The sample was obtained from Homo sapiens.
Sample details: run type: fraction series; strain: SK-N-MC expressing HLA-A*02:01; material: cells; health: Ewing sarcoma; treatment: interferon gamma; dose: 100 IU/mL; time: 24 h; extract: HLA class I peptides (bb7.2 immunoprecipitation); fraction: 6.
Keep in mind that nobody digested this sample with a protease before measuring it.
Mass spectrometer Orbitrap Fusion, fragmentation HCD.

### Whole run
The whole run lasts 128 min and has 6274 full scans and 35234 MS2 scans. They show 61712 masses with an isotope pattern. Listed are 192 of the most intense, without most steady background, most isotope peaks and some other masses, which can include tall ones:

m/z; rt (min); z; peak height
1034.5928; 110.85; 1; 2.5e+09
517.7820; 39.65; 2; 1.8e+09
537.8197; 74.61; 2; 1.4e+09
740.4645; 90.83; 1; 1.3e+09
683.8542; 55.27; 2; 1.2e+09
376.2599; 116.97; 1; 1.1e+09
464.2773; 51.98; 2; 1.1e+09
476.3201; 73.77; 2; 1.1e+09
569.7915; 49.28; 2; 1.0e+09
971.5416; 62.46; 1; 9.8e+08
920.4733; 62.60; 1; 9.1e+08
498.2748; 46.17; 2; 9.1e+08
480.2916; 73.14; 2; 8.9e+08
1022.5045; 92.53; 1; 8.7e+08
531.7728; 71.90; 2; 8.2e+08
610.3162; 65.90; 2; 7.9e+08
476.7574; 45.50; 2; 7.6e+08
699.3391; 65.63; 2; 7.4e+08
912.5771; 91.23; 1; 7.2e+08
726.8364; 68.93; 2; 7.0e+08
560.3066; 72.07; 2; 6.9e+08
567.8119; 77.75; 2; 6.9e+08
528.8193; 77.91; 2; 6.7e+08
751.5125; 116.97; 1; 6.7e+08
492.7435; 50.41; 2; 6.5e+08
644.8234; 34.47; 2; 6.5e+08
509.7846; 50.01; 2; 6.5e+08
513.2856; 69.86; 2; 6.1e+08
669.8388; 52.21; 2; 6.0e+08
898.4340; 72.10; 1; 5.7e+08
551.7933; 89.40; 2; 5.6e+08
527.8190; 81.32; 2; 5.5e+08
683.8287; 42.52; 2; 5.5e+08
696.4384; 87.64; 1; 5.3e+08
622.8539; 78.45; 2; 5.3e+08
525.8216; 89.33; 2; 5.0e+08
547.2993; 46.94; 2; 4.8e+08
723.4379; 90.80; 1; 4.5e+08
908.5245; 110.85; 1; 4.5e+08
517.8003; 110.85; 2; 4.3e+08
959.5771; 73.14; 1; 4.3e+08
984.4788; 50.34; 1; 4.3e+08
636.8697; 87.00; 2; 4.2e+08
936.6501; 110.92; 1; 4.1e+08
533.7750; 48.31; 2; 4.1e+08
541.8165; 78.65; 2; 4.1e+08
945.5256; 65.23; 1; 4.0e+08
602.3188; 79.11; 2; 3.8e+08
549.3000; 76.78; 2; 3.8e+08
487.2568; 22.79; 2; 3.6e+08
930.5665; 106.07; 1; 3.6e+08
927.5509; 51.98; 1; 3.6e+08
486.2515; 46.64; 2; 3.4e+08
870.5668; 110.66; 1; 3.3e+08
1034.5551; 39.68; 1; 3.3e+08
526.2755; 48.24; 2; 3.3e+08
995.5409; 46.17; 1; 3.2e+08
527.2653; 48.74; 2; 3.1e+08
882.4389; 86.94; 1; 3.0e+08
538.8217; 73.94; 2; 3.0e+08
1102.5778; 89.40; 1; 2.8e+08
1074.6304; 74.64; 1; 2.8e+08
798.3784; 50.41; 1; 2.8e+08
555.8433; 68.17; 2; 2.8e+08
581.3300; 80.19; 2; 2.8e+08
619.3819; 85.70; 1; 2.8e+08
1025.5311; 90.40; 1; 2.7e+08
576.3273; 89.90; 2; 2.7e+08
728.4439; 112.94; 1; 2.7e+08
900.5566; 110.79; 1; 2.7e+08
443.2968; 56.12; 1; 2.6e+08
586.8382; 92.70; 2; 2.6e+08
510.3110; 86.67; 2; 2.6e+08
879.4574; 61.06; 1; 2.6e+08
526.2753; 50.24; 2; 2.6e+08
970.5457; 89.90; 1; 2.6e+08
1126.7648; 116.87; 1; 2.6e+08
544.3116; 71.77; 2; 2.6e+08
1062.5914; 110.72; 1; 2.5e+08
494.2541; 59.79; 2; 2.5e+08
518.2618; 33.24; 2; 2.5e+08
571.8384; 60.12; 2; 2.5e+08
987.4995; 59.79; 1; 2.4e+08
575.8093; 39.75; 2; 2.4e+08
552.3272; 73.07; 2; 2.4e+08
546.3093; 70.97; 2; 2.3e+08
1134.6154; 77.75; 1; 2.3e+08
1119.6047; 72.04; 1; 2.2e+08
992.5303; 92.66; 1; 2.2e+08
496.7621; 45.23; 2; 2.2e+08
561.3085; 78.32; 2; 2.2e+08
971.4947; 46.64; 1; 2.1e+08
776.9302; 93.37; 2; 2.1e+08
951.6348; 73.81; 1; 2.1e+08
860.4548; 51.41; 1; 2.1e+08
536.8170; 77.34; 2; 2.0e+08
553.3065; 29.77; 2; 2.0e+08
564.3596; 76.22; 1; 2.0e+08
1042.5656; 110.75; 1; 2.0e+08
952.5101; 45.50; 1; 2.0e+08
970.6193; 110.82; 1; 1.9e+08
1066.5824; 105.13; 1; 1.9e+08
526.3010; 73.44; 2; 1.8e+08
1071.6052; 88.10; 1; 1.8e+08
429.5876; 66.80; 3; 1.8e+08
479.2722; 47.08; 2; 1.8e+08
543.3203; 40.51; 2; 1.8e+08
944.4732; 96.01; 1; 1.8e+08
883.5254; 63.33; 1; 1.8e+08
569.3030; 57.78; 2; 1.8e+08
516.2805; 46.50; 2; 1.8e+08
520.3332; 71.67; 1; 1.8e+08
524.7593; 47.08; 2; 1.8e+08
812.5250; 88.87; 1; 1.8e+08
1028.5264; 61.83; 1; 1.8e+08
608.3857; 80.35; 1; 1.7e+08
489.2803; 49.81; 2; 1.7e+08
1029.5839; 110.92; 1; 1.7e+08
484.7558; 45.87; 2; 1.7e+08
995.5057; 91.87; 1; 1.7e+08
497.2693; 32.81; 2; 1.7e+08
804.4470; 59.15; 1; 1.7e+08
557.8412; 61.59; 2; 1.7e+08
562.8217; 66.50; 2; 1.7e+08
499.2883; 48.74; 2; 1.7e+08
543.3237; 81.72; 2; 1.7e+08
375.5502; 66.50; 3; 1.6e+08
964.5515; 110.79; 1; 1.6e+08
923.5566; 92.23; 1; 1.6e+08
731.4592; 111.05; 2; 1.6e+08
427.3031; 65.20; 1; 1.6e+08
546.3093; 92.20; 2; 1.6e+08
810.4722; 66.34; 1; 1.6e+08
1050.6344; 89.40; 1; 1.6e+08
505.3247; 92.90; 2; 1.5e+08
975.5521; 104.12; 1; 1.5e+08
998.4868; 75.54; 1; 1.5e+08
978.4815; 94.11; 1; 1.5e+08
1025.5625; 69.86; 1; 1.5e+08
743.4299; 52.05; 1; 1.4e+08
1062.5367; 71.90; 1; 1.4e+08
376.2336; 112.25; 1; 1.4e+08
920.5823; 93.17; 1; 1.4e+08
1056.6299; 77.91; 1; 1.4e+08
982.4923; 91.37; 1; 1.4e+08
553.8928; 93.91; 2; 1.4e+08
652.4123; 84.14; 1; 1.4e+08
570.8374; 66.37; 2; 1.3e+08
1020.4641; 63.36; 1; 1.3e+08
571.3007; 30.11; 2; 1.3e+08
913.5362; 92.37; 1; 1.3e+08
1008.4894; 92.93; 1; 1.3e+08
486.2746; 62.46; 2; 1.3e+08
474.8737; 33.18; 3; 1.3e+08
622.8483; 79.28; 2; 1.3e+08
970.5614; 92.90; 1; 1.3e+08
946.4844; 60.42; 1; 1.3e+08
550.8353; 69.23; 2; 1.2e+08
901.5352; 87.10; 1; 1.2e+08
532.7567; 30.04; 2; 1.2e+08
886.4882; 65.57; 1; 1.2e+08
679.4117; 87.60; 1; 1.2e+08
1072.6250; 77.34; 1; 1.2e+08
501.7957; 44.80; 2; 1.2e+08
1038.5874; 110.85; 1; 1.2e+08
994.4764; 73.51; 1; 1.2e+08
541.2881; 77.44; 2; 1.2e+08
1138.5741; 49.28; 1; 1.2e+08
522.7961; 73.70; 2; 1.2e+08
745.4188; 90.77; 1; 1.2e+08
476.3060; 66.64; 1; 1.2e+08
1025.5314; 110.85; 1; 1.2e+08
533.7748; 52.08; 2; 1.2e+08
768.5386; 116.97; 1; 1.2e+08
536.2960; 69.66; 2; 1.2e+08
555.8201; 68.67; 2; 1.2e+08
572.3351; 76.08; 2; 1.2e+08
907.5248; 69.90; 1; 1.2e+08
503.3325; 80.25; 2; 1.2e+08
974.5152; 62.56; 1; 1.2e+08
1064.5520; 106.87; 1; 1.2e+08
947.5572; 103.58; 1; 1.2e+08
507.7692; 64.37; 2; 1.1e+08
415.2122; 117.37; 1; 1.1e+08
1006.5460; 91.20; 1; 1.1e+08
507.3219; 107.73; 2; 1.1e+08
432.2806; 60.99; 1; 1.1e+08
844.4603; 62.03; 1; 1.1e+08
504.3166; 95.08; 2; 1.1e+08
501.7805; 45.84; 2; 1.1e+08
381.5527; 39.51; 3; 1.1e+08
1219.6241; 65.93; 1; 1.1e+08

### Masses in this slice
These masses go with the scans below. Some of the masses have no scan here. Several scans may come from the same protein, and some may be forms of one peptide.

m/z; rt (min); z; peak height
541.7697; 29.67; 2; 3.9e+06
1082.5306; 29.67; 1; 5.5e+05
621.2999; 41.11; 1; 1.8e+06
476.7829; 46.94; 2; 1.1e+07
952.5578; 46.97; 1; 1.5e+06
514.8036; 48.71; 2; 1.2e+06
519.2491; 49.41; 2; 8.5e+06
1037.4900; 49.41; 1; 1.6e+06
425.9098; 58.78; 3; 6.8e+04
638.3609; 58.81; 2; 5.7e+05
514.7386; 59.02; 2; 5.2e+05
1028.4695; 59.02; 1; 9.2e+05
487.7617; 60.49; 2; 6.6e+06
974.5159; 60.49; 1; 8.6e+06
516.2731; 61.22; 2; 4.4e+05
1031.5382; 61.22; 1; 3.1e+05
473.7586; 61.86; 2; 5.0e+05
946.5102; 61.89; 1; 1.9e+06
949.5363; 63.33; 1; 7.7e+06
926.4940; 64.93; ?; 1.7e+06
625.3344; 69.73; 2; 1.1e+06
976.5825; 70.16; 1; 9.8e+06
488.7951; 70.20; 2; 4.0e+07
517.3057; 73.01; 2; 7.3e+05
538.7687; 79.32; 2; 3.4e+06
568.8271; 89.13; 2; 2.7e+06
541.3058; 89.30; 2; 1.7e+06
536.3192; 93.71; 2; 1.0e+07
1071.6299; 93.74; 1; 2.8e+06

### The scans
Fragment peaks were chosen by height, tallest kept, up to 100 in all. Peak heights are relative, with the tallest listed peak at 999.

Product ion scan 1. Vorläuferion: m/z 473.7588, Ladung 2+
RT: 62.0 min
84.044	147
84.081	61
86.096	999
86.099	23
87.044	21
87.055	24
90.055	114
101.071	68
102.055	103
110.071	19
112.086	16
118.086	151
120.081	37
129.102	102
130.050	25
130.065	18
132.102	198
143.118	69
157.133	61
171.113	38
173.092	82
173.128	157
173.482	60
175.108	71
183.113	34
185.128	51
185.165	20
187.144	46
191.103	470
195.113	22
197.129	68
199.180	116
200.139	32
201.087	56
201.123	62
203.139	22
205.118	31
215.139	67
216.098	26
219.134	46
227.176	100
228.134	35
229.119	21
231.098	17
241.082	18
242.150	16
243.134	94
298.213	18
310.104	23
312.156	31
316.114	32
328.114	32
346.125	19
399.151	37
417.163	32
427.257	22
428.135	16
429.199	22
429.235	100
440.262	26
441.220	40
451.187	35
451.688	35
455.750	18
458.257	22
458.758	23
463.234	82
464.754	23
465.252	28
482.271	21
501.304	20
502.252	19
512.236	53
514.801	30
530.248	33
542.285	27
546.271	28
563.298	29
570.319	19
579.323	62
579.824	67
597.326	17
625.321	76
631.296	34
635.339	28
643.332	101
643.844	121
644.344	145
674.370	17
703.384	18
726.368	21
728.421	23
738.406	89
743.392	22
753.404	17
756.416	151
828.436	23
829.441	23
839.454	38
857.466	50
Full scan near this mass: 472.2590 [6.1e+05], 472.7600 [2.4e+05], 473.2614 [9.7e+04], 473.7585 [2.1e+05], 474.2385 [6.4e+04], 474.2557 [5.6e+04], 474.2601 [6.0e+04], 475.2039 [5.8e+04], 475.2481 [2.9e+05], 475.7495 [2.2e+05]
Matched peaks:
ion	m/z
imm. E-H2O	84.044
imm. L/I	86.096
y1	90.055
imm. E	102.055
int LA-CO	157.133
y2-H2O	173.092
int LA	185.128
int TI-CO	187.144
y2	191.103
int TI-H2O	197.129
a2	199.180
int AE	201.087
int TI	215.139
b2	227.176
b3	298.213
int AED	316.114
int EDT-H2O	328.114
int EDT	346.125
int AEDT	417.163
b4	427.257
int LAED	429.199
precursor-H2O²⁺	464.754
precursor-NH3²⁺	465.252
y5-H2O	502.252
b5	542.285
b6-H2O	625.321
y6-H2O	631.296
b6	643.332
a7	728.421
b7-H2O	738.406
b7	756.416
b8-H2O	839.454
b8	857.466
Proposed sequence: ILAEDTITA (confidence 99%)

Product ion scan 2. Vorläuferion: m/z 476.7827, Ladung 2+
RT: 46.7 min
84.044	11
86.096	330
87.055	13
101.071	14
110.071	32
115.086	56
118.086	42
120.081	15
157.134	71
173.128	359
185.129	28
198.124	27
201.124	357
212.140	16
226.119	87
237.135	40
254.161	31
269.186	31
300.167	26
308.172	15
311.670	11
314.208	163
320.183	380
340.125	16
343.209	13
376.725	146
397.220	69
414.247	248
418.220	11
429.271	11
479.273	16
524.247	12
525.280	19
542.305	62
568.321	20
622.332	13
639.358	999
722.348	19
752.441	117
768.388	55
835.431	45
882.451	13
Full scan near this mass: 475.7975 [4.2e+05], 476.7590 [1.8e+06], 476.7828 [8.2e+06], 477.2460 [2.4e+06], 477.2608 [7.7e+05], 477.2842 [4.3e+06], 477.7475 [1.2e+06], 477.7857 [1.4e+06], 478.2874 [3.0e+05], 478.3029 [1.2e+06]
Matched peaks:
ion	m/z
imm. Q-NH3	84.044
imm. L/I	86.096
imm. Q	101.071
a2	173.128
int PQ-CO	198.124
b2	201.124
int PQ	226.119
int PR	254.161
y3-NH3	300.167
y6-NH3²⁺	311.670
b3	314.208
y6²⁺	320.183
y7²⁺	376.725
y4-NH3	397.220
y4	414.247
int PQPR	479.273
y5-NH3	525.280
y5	542.305
y6-NH3	622.332
y6	639.358
y7	752.441
Proposed sequence: SLLPQPRAA (confidence 99%)
Looks chimeric with: ALDSHPTIV (2+, m/z 476.76): y1 118.086, b2 185.129, y4 429.271, b5 524.247, b7 722.348, y7 768.388, b8 835.431

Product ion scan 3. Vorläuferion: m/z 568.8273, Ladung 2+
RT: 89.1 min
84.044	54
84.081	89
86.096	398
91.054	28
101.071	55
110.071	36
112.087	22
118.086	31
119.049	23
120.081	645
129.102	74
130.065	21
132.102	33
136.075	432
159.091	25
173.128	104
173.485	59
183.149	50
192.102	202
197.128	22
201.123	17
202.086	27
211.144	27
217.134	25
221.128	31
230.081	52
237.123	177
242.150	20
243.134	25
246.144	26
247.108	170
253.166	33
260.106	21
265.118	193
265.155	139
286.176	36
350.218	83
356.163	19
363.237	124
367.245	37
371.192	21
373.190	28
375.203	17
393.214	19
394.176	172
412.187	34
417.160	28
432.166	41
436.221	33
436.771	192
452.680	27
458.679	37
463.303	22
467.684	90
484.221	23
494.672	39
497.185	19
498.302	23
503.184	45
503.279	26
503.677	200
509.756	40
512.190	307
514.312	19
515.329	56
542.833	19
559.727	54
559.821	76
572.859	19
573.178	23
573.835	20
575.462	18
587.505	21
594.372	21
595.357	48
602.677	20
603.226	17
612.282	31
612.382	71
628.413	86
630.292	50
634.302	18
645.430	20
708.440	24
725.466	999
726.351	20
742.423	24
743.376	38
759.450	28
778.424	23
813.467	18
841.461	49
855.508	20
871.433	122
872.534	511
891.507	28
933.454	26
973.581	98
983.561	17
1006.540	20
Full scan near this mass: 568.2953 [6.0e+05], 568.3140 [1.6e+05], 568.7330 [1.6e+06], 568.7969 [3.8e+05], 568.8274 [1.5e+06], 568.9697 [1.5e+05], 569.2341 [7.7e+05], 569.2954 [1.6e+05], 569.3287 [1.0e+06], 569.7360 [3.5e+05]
Matched peaks:
ion	m/z
imm. L/I	86.096
imm. R-NH3	112.087
imm. F	120.081
y1	132.102
imm. Y	136.075
int PL-CO	183.149
int PL	211.144
a2	237.123
y2	246.144
b2-H2O	247.108
b2	265.118
y6²⁺	363.237
int PLR	367.245
b3-H2O	394.176
b3	412.187
y7²⁺	436.771
y4-NH3	498.302
b8²⁺	503.279
int FPLR	514.312
y4	515.329
precursor-H2O²⁺	559.821
int PLRIN	594.372
y5	628.413
y6-NH3	708.440
y6	725.466
b6	778.424
y7-NH3	855.508
y7	872.534
b7	891.507
y8	973.581
Proposed sequence: YTFPLRINL (confidence 99%)
Looks chimeric with: QMIEQIQFV (2+, m/z 568.30): y1 118.086, b2 260.106, y2 265.155, b3 373.190, y3 393.214, b5 630.292, b6 743.376, b7 871.433

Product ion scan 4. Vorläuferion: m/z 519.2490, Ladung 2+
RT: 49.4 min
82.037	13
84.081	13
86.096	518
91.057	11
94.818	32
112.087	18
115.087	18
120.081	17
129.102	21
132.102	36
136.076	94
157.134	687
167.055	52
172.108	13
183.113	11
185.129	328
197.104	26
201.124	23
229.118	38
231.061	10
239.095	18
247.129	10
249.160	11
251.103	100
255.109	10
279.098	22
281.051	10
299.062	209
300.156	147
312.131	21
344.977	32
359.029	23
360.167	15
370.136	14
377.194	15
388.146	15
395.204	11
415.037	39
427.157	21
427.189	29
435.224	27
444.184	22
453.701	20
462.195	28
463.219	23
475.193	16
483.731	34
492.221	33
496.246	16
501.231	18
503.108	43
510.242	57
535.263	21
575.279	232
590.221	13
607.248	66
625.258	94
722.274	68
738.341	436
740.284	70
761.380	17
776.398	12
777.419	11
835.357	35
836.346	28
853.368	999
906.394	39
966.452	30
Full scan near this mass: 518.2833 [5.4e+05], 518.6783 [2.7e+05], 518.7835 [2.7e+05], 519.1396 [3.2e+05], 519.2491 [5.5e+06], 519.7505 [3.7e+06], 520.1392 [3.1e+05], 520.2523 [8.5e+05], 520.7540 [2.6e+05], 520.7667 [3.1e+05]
Matched peaks:
ion	m/z
imm. L/I	86.096
imm. R-NH3	112.087
y1	132.102
imm. Y	136.076
a2	157.134
b2	185.129
y2-H2O	229.118
int DD	231.061
y2	247.129
int DY-CO	251.103
int DY	279.098
b3	300.156
int YGR	377.194
y7²⁺	427.189
a4	435.224
int GRDD	444.184
b8²⁺	453.701
b4	463.219
y8²⁺	483.731
int DYGR	492.221
y4-NH3	501.231
precursor-H2O²⁺	510.242
y5	575.279
y6	738.341
y7-H2O	835.357
y7-NH3	836.346
y7	853.368
b8	906.394
y8	966.452
Proposed sequence: ALDYGRDDL (confidence 99%)

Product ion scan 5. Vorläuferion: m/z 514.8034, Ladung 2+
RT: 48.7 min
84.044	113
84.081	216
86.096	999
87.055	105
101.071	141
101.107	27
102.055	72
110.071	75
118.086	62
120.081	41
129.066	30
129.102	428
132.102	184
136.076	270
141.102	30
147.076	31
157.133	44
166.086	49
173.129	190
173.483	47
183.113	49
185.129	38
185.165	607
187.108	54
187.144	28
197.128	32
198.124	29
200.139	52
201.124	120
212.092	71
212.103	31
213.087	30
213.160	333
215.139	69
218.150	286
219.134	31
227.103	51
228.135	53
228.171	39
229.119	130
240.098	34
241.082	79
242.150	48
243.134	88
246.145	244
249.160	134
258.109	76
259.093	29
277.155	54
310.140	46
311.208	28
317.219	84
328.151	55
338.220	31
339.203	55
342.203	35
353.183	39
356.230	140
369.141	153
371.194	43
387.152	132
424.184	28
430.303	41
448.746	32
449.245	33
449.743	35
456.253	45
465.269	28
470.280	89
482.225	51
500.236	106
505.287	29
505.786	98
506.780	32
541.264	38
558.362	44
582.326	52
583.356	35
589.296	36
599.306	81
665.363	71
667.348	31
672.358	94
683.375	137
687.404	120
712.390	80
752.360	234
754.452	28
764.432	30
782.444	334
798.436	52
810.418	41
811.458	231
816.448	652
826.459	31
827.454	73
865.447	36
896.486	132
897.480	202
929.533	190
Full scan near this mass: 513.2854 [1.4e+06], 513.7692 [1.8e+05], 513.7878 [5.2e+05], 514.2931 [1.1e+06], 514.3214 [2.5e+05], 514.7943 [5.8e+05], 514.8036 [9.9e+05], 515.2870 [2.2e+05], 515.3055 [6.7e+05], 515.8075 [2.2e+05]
Matched peaks:
ion	m/z
imm. E-H2O	84.044
imm. K-NH3	84.081
imm. L/I	86.096
imm. Q	101.071
imm. K	101.107
imm. E	102.055
a2	185.165
y2-H2O	200.139
y2-NH3	201.124
b2	213.160
y2	218.150
y3	317.219
b3	342.203
int EQL-H2O	353.183
int EEQ-H2O	369.141
int EQL	371.194
int EEQ	387.152
y4	430.303
y8²⁺	465.269
b8²⁺	470.280
int LEEQ	500.236
y5	558.362
b5	599.306
y6	687.404
b6	712.390
y7-H2O	798.436
b7	811.458
y7	816.448
y8	929.533
Proposed sequence: VLEEQLVKA (confidence 99%)

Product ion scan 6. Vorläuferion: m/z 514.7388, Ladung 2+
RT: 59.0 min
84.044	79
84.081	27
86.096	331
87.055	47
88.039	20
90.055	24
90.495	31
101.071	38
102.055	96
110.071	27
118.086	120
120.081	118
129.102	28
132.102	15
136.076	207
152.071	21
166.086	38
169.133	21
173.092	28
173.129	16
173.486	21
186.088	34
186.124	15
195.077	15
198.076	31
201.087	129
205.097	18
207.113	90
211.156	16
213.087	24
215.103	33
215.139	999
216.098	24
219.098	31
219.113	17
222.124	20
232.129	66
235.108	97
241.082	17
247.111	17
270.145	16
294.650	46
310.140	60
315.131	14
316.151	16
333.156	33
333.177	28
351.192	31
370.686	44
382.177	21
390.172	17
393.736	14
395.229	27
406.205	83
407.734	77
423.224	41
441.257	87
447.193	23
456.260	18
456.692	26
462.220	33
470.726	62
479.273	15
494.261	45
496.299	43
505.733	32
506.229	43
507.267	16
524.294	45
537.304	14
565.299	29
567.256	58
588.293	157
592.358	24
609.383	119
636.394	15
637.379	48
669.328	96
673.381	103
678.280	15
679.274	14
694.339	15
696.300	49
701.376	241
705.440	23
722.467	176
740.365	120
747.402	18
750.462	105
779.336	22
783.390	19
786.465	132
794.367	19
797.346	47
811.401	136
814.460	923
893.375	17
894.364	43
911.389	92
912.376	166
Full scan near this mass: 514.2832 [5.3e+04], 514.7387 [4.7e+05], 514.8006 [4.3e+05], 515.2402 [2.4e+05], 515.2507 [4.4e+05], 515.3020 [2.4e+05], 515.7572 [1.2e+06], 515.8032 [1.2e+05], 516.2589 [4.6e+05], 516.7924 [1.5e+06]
Matched peaks:
ion	m/z
imm. E-H2O	84.044
imm. N	87.055
imm. Q	101.071
imm. E	102.055
y1	118.086
imm. F	120.081
imm. Y	136.076
a2	207.113
y2-NH3	215.103
y2	232.129
b2	235.108
y3-NH3	316.151
y3	333.177
b3	382.177
y4	462.220
precursor-H2O²⁺	505.733
precursor-NH3²⁺	506.229
b5	567.256
b6-NH3	679.274
b6	696.300
b7-H2O	779.336
y7	794.367
b7	797.346
b8-H2O	893.375
b8-NH3	894.364
b8	911.389
Proposed sequence: YAFGQETNV (confidence 99%)

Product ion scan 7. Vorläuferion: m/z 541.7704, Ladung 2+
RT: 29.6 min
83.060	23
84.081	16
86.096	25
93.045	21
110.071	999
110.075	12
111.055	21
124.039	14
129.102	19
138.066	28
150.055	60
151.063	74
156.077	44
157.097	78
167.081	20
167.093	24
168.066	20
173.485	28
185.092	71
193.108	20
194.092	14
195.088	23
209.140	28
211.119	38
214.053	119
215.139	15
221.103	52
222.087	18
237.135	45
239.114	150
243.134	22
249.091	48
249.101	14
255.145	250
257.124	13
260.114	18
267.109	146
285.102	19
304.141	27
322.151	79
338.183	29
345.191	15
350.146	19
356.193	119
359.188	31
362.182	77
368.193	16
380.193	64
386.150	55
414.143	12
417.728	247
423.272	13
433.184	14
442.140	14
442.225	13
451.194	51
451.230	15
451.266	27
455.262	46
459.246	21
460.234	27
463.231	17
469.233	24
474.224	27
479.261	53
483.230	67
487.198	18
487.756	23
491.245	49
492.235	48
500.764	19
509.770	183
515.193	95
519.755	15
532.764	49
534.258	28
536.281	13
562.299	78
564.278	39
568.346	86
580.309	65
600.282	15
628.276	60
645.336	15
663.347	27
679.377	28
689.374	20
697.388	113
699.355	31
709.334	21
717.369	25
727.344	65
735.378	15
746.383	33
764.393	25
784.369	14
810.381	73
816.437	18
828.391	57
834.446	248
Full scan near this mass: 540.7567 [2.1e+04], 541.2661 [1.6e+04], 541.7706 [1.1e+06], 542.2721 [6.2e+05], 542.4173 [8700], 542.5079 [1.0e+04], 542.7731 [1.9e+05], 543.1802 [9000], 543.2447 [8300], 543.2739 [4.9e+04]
Matched peaks:
ion	m/z
imm. L/I	86.096
imm. H	110.071
b2-CH4SO	185.092
int TH-CO	211.119
int EL-CO	215.139
int TH-H2O	221.103
y2-H2O	237.135
int TH	239.114
int EL	243.134
b2	249.091
y2	255.145
int HE	267.109
int M[+15.9949]H	285.102
b3-CH4SO	322.151
y3-H2O	338.183
y3	356.193
int HEL-H2O	362.182
int HEL	380.193
b3	386.150
int M[+15.9949]HE	414.143
y7²⁺	417.728
b4-CH4SO	451.194
int LVTH	451.266
y4	455.262
y8-CH4SO²⁺	459.246
b8-H2O²⁺	474.224
int HELV	479.261
b8²⁺	483.230
a4	487.198
y8²⁺	491.245
precursor-CH4SO²⁺	509.770
b4	515.193
precursor-H2O²⁺	532.764
b5-CH4SO	564.278
y5	568.346
a5	600.282
b5	628.276
b6-CH4SO	663.347
y6-H2O	679.377
y6	697.388
b6-H2O	709.334
b6	727.344
b7-CH4SO	764.393
b7-H2O	810.381
y7-H2O	816.437
b7	828.391
y7	834.446
Proposed sequence: TM[+15.9949]HELVTHV (confidence 99%)

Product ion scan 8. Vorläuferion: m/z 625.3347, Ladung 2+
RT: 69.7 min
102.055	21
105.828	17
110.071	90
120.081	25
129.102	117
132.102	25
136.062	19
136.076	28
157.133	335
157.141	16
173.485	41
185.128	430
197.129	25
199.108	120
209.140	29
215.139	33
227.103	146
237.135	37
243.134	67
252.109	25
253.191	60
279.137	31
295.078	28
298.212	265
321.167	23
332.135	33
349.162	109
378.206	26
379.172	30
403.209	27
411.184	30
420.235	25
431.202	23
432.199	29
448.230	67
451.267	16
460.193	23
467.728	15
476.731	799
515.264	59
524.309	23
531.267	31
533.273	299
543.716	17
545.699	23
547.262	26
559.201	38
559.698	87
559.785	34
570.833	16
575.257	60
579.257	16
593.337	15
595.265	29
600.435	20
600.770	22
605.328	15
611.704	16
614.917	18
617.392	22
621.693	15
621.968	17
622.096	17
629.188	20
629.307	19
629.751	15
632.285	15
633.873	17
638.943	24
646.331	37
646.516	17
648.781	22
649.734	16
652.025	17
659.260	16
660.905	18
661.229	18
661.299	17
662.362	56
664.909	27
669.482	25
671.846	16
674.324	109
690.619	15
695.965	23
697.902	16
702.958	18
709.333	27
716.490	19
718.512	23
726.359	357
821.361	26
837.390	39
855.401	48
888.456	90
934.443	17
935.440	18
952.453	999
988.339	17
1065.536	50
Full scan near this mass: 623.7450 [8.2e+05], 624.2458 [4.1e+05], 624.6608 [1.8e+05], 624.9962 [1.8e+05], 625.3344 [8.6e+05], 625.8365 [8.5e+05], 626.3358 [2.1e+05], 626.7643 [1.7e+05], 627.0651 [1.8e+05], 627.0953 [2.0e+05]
Matched peaks:
ion	m/z
imm. E	102.055
imm. H	110.071
y1	132.102
a2	157.133
b2	185.128
int PE-CO	199.108
int HV-CO	209.140
y2-CH4SO	215.139
int PE	227.103
int HV	237.135
int NH	252.109
y2	279.137
b3	298.212
int PNH	349.162
y3	378.206
int PNHV	448.230
y4-CH4SO	451.267
y8-H2O²⁺	467.728
y8²⁺	476.731
y4	515.264
b5	524.309
y9²⁺	533.273
b10²⁺	559.785
int PEPNH	575.257
precursor-CH4SO²⁺	593.337
int PNHVM[+15.9949]	595.265
y5	629.307
y6-CH4SO	662.362
int PEPNHV	674.324
y6-NH3	709.333
y6	726.359
y7-H2O	837.390
y7	855.401
y8-CH4SO	888.456
y8-H2O	934.443
y8-H2O M+1	935.440
y8	952.453
y9	1065.536
Proposed sequence: ALLPEPNHVM[+15.9949]L (confidence 99%)

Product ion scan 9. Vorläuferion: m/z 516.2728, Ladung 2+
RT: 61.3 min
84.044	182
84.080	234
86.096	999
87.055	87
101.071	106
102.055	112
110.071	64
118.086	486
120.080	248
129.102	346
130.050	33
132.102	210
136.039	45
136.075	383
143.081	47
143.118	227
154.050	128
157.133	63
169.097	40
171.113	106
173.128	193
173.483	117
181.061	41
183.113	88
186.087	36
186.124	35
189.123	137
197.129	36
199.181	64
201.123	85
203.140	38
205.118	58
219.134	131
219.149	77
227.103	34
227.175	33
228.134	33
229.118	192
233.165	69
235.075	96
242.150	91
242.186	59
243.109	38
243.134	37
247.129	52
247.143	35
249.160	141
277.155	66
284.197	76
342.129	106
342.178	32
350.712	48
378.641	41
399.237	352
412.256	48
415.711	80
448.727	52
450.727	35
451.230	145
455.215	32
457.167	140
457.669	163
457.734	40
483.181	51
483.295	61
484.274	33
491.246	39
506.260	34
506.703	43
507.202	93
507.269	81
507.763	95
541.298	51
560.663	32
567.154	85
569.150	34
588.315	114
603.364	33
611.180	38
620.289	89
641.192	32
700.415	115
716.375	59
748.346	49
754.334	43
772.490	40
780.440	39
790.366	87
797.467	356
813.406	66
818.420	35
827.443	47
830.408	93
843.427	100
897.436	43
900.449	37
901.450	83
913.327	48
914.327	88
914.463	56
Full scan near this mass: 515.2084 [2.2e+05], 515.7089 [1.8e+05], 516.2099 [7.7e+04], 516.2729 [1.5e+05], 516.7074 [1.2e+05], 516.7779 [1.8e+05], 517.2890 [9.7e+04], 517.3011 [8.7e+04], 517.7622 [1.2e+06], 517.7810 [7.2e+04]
Matched peaks:
ion	m/z
imm. E-H2O	84.044
imm. L/I	86.096
imm. N	87.055
imm. Q	101.071
imm. E	102.055
y1	118.086
a2	143.118
b2	171.113
y2-H2O	201.123
y2	219.134
b3	284.197
b4	412.256
int LLQE	484.274
y5	491.246
precursor-H2O²⁺	507.269
precursor-NH3²⁺	507.763
b5	541.298
y6	620.289
y7	748.346
b8	813.406
y8-H2O	843.427
b9-NH3	897.436
b9	914.463
Proposed sequence: GLLQEGNTTV (confidence 99%)

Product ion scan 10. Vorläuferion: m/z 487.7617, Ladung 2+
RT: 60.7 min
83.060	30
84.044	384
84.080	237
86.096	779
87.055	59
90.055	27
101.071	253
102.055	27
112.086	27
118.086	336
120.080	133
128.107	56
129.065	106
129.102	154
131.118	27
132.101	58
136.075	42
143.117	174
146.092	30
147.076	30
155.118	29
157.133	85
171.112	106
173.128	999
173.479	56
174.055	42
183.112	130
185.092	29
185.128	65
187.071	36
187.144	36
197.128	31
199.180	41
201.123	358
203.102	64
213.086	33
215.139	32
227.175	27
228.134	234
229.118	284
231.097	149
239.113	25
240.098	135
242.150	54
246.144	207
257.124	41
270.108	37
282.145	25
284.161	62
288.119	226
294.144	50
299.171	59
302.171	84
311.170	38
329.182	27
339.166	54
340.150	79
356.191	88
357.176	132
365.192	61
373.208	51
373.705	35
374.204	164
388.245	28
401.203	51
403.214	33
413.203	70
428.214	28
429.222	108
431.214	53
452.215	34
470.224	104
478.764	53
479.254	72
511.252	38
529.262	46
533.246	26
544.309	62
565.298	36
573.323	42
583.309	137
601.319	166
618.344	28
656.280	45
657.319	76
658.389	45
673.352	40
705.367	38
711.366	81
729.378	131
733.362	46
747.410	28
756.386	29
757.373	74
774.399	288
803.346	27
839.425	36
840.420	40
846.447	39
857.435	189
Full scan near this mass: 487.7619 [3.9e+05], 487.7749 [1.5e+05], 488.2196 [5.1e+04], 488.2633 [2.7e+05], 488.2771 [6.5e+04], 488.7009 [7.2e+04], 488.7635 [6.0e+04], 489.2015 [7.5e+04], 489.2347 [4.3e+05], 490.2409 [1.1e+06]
Matched peaks:
ion	m/z
imm. E-H2O	84.044
imm. L/I	86.096
imm. Q	101.071
imm. E	102.055
y1	118.086
int GL-CO	143.117
int GL	171.112
a2	173.128
b2-H2O	183.112
int EG	187.071
int IT-CO	187.144
int IT-H2O	197.128
b2	201.123
int TE-CO	203.102
int TE-H2O	213.086
int IT	215.139
y2-H2O	228.134
y2-NH3	229.118
int TE	231.097
int LQ	242.150
y2	246.144
int QQ	257.124
int TEG-H2O	270.108
b3-H2O	284.161
int TEG	288.119
int GLQ	299.171
b3	302.171
y3-H2O	356.191
y3-NH3	357.176
y3	374.204
int ITEG	401.203
b4-H2O	413.203
int EGLQ	428.214
b4	431.214
b5-H2O	470.224
y5	544.309
a6	573.323
b6-H2O	583.309
b6	601.319
y6	673.352
b7-H2O	711.366
b7	729.378
y7-H2O	756.386
y7-NH3	757.373
y7	774.399
b8-H2O	839.425
b8	857.435
Proposed sequence: SITEGLQQV (confidence 99%)

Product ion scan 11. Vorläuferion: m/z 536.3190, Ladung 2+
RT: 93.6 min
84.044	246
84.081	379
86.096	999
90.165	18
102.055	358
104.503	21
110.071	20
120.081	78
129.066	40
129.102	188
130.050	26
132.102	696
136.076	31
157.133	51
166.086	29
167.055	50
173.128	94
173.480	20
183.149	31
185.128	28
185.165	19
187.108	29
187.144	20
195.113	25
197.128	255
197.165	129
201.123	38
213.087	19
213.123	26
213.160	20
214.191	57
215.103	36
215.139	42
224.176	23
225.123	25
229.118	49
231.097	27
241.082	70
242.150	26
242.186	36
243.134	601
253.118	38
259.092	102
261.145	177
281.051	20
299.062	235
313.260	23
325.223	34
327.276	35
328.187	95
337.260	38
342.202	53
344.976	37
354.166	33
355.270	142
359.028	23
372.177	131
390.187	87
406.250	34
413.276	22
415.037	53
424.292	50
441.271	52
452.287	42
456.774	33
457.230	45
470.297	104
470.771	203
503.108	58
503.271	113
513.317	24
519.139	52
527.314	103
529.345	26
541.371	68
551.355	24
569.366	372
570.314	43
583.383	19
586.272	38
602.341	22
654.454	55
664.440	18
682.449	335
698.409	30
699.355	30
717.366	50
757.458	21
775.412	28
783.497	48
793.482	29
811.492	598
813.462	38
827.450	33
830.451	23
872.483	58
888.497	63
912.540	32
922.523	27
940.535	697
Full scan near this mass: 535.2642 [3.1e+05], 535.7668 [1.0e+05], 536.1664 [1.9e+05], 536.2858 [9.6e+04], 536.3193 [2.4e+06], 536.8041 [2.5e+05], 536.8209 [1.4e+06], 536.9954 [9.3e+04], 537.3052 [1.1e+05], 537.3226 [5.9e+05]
Matched peaks:
ion	m/z
imm. E-H2O	84.044
imm. K-NH3	84.081
imm. L/I	86.096
imm. E	102.055
y1	132.102
int VL-CO	185.165
int DV-CO	187.108
int LD-CO	201.123
int VL	213.160
a2	214.191
int DV	215.103
b2-H2O	224.176
int LD	229.118
int EE-CO	231.097
int EE-H2O	241.082
b2	242.186
y2-H2O	243.134
int EE	259.092
y2	261.145
a3	327.276
int LDV	328.187
b3-H2O	337.260
int ILD	342.202
b3	355.270
y3-H2O	372.177
y3	390.187
b7²⁺	406.250
int ILDV	441.271
b4-H2O	452.287
int DVLE	457.230
b4	470.297
b8²⁺	470.771
y4	503.271
precursor-H2O²⁺	527.314
a5	541.371
b5-H2O	551.355
b5	569.366
y5	602.341
a6	654.454
b6-H2O	664.440
b6	682.449
y6-H2O	699.355
y6	717.366
a7	783.497
b7-H2O	793.482
b7	811.492
y7	830.451
a8	912.540
b8-H2O	922.523
b8	940.535
Proposed sequence: KILDVLEEI (confidence 99%)

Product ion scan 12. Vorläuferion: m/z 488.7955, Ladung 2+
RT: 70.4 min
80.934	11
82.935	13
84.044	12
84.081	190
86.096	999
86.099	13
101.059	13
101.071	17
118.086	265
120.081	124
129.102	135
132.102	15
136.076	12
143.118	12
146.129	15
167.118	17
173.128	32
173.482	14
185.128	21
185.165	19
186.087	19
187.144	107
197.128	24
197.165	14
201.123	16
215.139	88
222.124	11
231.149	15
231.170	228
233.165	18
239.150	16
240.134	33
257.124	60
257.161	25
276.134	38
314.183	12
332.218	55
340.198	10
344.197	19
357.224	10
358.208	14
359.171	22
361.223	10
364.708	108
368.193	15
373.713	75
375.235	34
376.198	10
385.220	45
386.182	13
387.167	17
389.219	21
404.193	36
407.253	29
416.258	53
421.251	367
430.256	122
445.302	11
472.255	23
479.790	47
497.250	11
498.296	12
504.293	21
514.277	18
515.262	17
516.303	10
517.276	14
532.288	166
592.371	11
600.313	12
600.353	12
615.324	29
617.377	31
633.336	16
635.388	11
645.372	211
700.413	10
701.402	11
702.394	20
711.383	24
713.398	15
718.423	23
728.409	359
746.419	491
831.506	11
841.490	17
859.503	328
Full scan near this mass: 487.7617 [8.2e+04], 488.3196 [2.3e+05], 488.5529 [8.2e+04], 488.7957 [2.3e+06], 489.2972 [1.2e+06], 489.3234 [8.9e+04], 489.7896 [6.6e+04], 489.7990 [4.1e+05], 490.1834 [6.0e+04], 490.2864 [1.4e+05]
Matched peaks:
ion	m/z
imm. Q-NH3	84.044
imm. K-NH3	84.081
imm. L/I	86.096
imm. Q	101.071
y1	118.086
imm. F	120.081
int QG	186.087
int IT-CO	187.144
int IT-H2O	197.128
int IT	215.139
y2	231.170
b2-H2O	239.150
b2-NH3	240.134
int QGA	257.124
b2	257.161
int GAF	276.134
b3	314.183
y3	332.218
a4	357.224
b7-H2O²⁺	364.708
b4-NH3	368.193
b7²⁺	373.713
b4	385.220
int GAFI	389.219
int QGAF	404.193
b8-H2O²⁺	421.251
b8²⁺	430.256
y4	445.302
precursor-H2O²⁺	479.790
a5	504.293
b5-H2O	514.277
b5-NH3	515.262
b5	532.288
y5	592.371
a6	617.377
b6	645.372
a7	718.423
b7-H2O	728.409
b7	746.419
a8	831.506
b8-H2O	841.490
b8	859.503
Proposed sequence: KQGAFITLV (confidence 99%)

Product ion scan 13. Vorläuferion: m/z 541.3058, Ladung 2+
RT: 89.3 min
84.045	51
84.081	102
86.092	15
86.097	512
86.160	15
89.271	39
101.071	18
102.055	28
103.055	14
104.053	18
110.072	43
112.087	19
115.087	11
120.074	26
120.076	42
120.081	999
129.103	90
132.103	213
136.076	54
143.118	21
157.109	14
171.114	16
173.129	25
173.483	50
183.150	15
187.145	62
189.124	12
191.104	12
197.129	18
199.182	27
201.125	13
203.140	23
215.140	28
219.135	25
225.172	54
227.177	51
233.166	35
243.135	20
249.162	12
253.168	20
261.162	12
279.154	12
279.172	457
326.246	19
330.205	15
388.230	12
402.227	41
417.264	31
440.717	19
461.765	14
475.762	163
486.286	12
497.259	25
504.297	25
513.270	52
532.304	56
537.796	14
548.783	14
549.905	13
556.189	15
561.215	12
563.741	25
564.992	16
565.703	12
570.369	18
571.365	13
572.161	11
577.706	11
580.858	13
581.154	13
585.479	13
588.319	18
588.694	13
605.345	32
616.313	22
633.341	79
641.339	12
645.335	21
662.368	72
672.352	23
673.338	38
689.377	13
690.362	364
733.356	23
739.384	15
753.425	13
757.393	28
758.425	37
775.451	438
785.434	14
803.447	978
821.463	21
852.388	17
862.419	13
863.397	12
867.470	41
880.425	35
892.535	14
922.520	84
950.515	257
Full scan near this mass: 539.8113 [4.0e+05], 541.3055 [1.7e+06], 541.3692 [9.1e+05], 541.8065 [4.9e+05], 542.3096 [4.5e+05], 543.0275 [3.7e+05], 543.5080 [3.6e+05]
Matched peaks:
ion	m/z
imm. E-H2O	84.045
imm. L/I	86.097
imm. E	102.055
imm. R-NH3	112.087
imm. F	120.081
y1	132.103
int GI-CO	143.118
int GI	171.114
b2-NH3	253.168
y2-H2O	261.162
y2	279.172
b7²⁺	402.227
b3	417.264
b8²⁺	475.762
b4-H2O	486.286
b4	504.297
precursor-H2O²⁺	532.304
a5	605.345
b5-NH3	616.313
b5	633.341
a6	662.368
b6-H2O	672.352
b6-NH3	673.338
b6	690.362
a7	775.451
b7-H2O	785.434
b7	803.447
a8	922.520
b8	950.515
Proposed sequence: RIFSEGIFL (confidence 99%)

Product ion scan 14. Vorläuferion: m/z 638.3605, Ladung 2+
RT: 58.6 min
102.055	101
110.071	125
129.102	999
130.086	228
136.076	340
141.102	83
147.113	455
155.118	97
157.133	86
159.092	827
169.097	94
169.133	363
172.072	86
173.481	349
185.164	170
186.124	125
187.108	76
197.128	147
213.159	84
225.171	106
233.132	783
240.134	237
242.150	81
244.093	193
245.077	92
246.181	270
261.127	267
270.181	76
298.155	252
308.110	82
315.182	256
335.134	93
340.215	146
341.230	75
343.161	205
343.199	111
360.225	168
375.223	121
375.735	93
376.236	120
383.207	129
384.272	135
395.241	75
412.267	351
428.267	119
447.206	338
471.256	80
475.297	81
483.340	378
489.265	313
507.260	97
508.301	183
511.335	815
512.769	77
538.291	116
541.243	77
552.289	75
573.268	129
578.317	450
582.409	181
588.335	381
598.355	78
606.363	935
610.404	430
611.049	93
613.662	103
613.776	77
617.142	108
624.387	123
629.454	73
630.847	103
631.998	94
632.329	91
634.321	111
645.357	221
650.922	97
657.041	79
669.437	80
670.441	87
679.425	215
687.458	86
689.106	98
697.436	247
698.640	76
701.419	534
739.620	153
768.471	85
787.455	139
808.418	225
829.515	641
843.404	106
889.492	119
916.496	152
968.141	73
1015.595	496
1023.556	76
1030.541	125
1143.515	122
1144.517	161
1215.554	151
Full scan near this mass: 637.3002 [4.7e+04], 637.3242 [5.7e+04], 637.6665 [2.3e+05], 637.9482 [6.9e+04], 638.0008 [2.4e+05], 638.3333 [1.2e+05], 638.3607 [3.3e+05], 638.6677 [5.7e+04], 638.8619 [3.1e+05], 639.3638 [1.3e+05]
Matched peaks:
ion	m/z
imm. E	102.055
y1-H2O	129.102
y1-NH3	130.086
y1	147.113
imm. W	159.092
b2-CH4SO	197.128
a2	233.132
y2	246.181
b2	261.127
int VEN	343.161
y3-NH3	343.199
y3	360.225
b3-CH4SO	383.207
int LWK	428.267
b3	447.206
y4-H2O	471.256
y4	489.265
b8-NH3²⁺	507.260
y8²⁺	508.301
y5	588.335
precursor-CH4SO²⁺	606.363
b5-CH4SO	624.387
y6	701.419
b6	787.455
y7	829.515
b7	916.496
y8	1015.595
b8	1030.541
Proposed sequence: M[+15.9949]LWKLVENVK (confidence 99%)

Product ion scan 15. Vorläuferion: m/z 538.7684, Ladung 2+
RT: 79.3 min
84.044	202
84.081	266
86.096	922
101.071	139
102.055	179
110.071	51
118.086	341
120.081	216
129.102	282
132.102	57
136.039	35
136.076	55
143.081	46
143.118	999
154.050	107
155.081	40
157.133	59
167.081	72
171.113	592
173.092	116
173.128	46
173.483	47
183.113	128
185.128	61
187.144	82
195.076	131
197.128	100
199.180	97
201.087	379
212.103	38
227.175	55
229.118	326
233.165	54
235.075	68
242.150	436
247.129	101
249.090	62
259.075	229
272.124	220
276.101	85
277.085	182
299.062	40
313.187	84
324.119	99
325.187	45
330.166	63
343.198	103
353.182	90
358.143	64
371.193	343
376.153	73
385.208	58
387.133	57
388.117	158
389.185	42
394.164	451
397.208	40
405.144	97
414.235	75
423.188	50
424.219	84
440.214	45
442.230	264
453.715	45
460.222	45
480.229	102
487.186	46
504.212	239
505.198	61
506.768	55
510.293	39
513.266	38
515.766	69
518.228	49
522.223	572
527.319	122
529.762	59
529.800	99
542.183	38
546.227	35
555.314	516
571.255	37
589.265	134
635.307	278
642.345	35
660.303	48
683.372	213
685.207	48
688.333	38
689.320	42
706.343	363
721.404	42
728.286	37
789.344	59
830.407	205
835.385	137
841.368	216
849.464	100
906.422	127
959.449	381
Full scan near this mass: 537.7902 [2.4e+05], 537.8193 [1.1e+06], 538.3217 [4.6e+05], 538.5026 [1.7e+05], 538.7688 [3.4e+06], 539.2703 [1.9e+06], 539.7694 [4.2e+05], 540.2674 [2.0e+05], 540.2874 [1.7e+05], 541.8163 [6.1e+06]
Matched peaks:
ion	m/z
imm. E-H2O	84.044
imm. L/I	86.096
imm. Q	101.071
imm. E	102.055
y1	118.086
a2	143.118
int LA-CO	157.133
b2	171.113
int AE-CO	173.092
int LA	185.128
int AE	201.087
y2-H2O	229.118
b3	242.150
y2	247.129
int M[+15.9949]E-CO	249.090
int M[+15.9949]E-H2O	259.075
int AEA	272.124
int QM[+15.9949]	276.101
int M[+15.9949]E	277.085
int ALQ	313.187
y3-CH4SO	330.166
a4	343.198
b4-H2O	353.182
b4	371.193
y3-H2O	376.153
int LAEA	385.208
int QM[+15.9949]E-H2O	387.133
int LQM[+15.9949]	389.185
y3	394.164
int QM[+15.9949]E	405.144
a5	414.235
b5-H2O	424.219
b5	442.230
int ALQM[+15.9949]	460.222
y4-H2O	504.212
y4-NH3	505.198
precursor-CH4SO²⁺	506.768
int LQM[+15.9949]E	518.228
y4	522.223
a6	527.319
precursor-H2O²⁺	529.762
b6	555.314
y5	635.307
y6-CH4SO	642.345
b7	683.372
y6-H2O	688.333
y6-NH3	689.320
y6	706.343
b8	830.407
y7	835.385
y8	906.422
b9	959.449
Proposed sequence: GLAEALQM[+15.9949]EV (confidence 99%)

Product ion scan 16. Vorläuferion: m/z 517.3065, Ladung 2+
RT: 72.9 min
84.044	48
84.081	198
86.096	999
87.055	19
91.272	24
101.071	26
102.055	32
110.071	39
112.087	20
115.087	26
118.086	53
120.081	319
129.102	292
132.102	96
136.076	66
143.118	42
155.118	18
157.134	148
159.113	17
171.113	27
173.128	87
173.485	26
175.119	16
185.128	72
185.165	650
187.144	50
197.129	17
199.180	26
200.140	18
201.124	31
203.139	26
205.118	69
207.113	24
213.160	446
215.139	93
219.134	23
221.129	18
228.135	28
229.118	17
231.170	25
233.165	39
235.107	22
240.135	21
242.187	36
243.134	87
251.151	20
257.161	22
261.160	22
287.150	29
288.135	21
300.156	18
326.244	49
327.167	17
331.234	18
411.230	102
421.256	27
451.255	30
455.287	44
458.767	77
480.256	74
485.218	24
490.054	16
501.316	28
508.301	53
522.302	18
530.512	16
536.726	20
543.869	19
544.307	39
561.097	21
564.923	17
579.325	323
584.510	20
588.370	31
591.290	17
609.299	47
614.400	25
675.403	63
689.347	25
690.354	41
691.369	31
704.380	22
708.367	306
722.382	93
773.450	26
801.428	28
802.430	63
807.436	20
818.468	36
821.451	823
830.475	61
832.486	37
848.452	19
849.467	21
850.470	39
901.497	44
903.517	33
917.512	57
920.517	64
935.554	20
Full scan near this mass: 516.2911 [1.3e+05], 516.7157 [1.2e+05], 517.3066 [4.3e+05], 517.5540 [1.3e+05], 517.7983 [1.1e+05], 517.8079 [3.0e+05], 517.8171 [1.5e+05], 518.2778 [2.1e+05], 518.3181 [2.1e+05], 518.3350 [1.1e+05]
Matched peaks:
ion	m/z
imm. E-H2O	84.044
imm. L/I	86.096
imm. E	102.055
imm. R-NH3	112.087
y1	118.086
imm. F	120.081
a2	185.165
b2	213.160
int LE-CO	215.139
int LE	243.134
y2-NH3	257.161
int LEG	300.156
b3	326.244
y7²⁺	411.230
y3	421.256
b4	455.287
b8²⁺	458.767
precursor-H2O²⁺	508.301
y4	522.302
y5	579.325
y6-H2O	690.354
y6	708.367
y7	821.451
y8	920.517
Proposed sequence: LVLEGTFRV (confidence 99%)

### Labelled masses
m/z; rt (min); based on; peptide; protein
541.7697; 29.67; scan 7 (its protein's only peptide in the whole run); TM[+15.9949]HELVTHV; ZIC2 (or a close relative) (rests on one peptide)
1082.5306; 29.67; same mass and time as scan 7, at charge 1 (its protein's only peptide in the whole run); TM[+15.9949]HELVTHV; ZIC2 (or a close relative) (rests on one peptide)
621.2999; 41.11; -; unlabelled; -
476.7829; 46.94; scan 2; SLLPQPRAA; TFAP2B
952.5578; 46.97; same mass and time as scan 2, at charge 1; SLLPQPRAA; TFAP2B
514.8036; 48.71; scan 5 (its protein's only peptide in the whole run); VLEEQLVKA; FUT8 (rests on one peptide)
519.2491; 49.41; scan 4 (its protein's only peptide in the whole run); ALDYGRDDL; EMC2 (rests on one peptide)
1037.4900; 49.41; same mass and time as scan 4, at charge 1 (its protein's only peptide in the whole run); ALDYGRDDL; EMC2 (rests on one peptide)
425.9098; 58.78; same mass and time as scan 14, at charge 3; M[+15.9949]LWKLVENVK; TFAP2B
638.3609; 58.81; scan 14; M[+15.9949]LWKLVENVK; TFAP2B
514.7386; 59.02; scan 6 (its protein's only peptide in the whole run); YAFGQETNV; NDUFA2 (rests on one peptide)
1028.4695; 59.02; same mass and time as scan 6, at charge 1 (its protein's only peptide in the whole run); YAFGQETNV; NDUFA2 (rests on one peptide)
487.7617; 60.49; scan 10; SITEGLQQV; KDSR
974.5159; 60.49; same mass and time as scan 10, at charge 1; SITEGLQQV; KDSR
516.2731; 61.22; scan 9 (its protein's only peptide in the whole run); GLLQEGNTTV; TSFM (rests on one peptide)
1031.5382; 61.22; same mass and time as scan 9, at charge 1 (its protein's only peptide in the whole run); GLLQEGNTTV; TSFM (rests on one peptide)
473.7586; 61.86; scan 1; ILAEDTITA; ITPR2 (or a close relative)
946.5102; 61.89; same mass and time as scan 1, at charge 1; ILAEDTITA; ITPR2 (or a close relative)
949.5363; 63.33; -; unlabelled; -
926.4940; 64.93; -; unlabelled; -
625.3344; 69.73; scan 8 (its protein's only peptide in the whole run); ALLPEPNHVM[+15.9949]L; PRKAB1 (or a close relative) (rests on one peptide)
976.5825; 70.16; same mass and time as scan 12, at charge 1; KQGAFITLV; KDSR
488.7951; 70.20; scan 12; KQGAFITLV; KDSR
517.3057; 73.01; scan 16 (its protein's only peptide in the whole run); LVLEGTFRV; PLEKHG3 (rests on one peptide)
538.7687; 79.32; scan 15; GLAEALQM[+15.9949]EV; KDSR
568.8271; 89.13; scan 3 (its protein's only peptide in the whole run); YTFPLRINL; USP40 (rests on one peptide)
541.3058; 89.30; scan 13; RIFSEGIFL; ITPR2
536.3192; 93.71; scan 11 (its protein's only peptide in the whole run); KILDVLEEI; NDUFA5 (rests on one peptide)
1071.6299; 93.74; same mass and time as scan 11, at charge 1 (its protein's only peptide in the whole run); KILDVLEEI; NDUFA5 (rests on one peptide)

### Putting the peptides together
- Scans 1 and 13: 2 peptides of Inositol 1,4,5-trisphosphate-gated calcium channel ITPR2 (ITPR2, Q14571). These scans cover residues 589-597 and 1769-1777 of its 2701 residues. 1 of the peptides could also come from a close relative.
- Scans 2 and 14: 2 peptides of Transcription factor AP-2-beta (TFAP2B, Q92481). These scans cover residues 12-21 and 120-128 of its 460 residues.
- Scans 10, 12 and 15: 3 peptides of 3-ketodihydrosphingosine reductase (KDSR, Q06136). These scans cover residues 54-62, 195-204 and 286-294 of its 332 residues.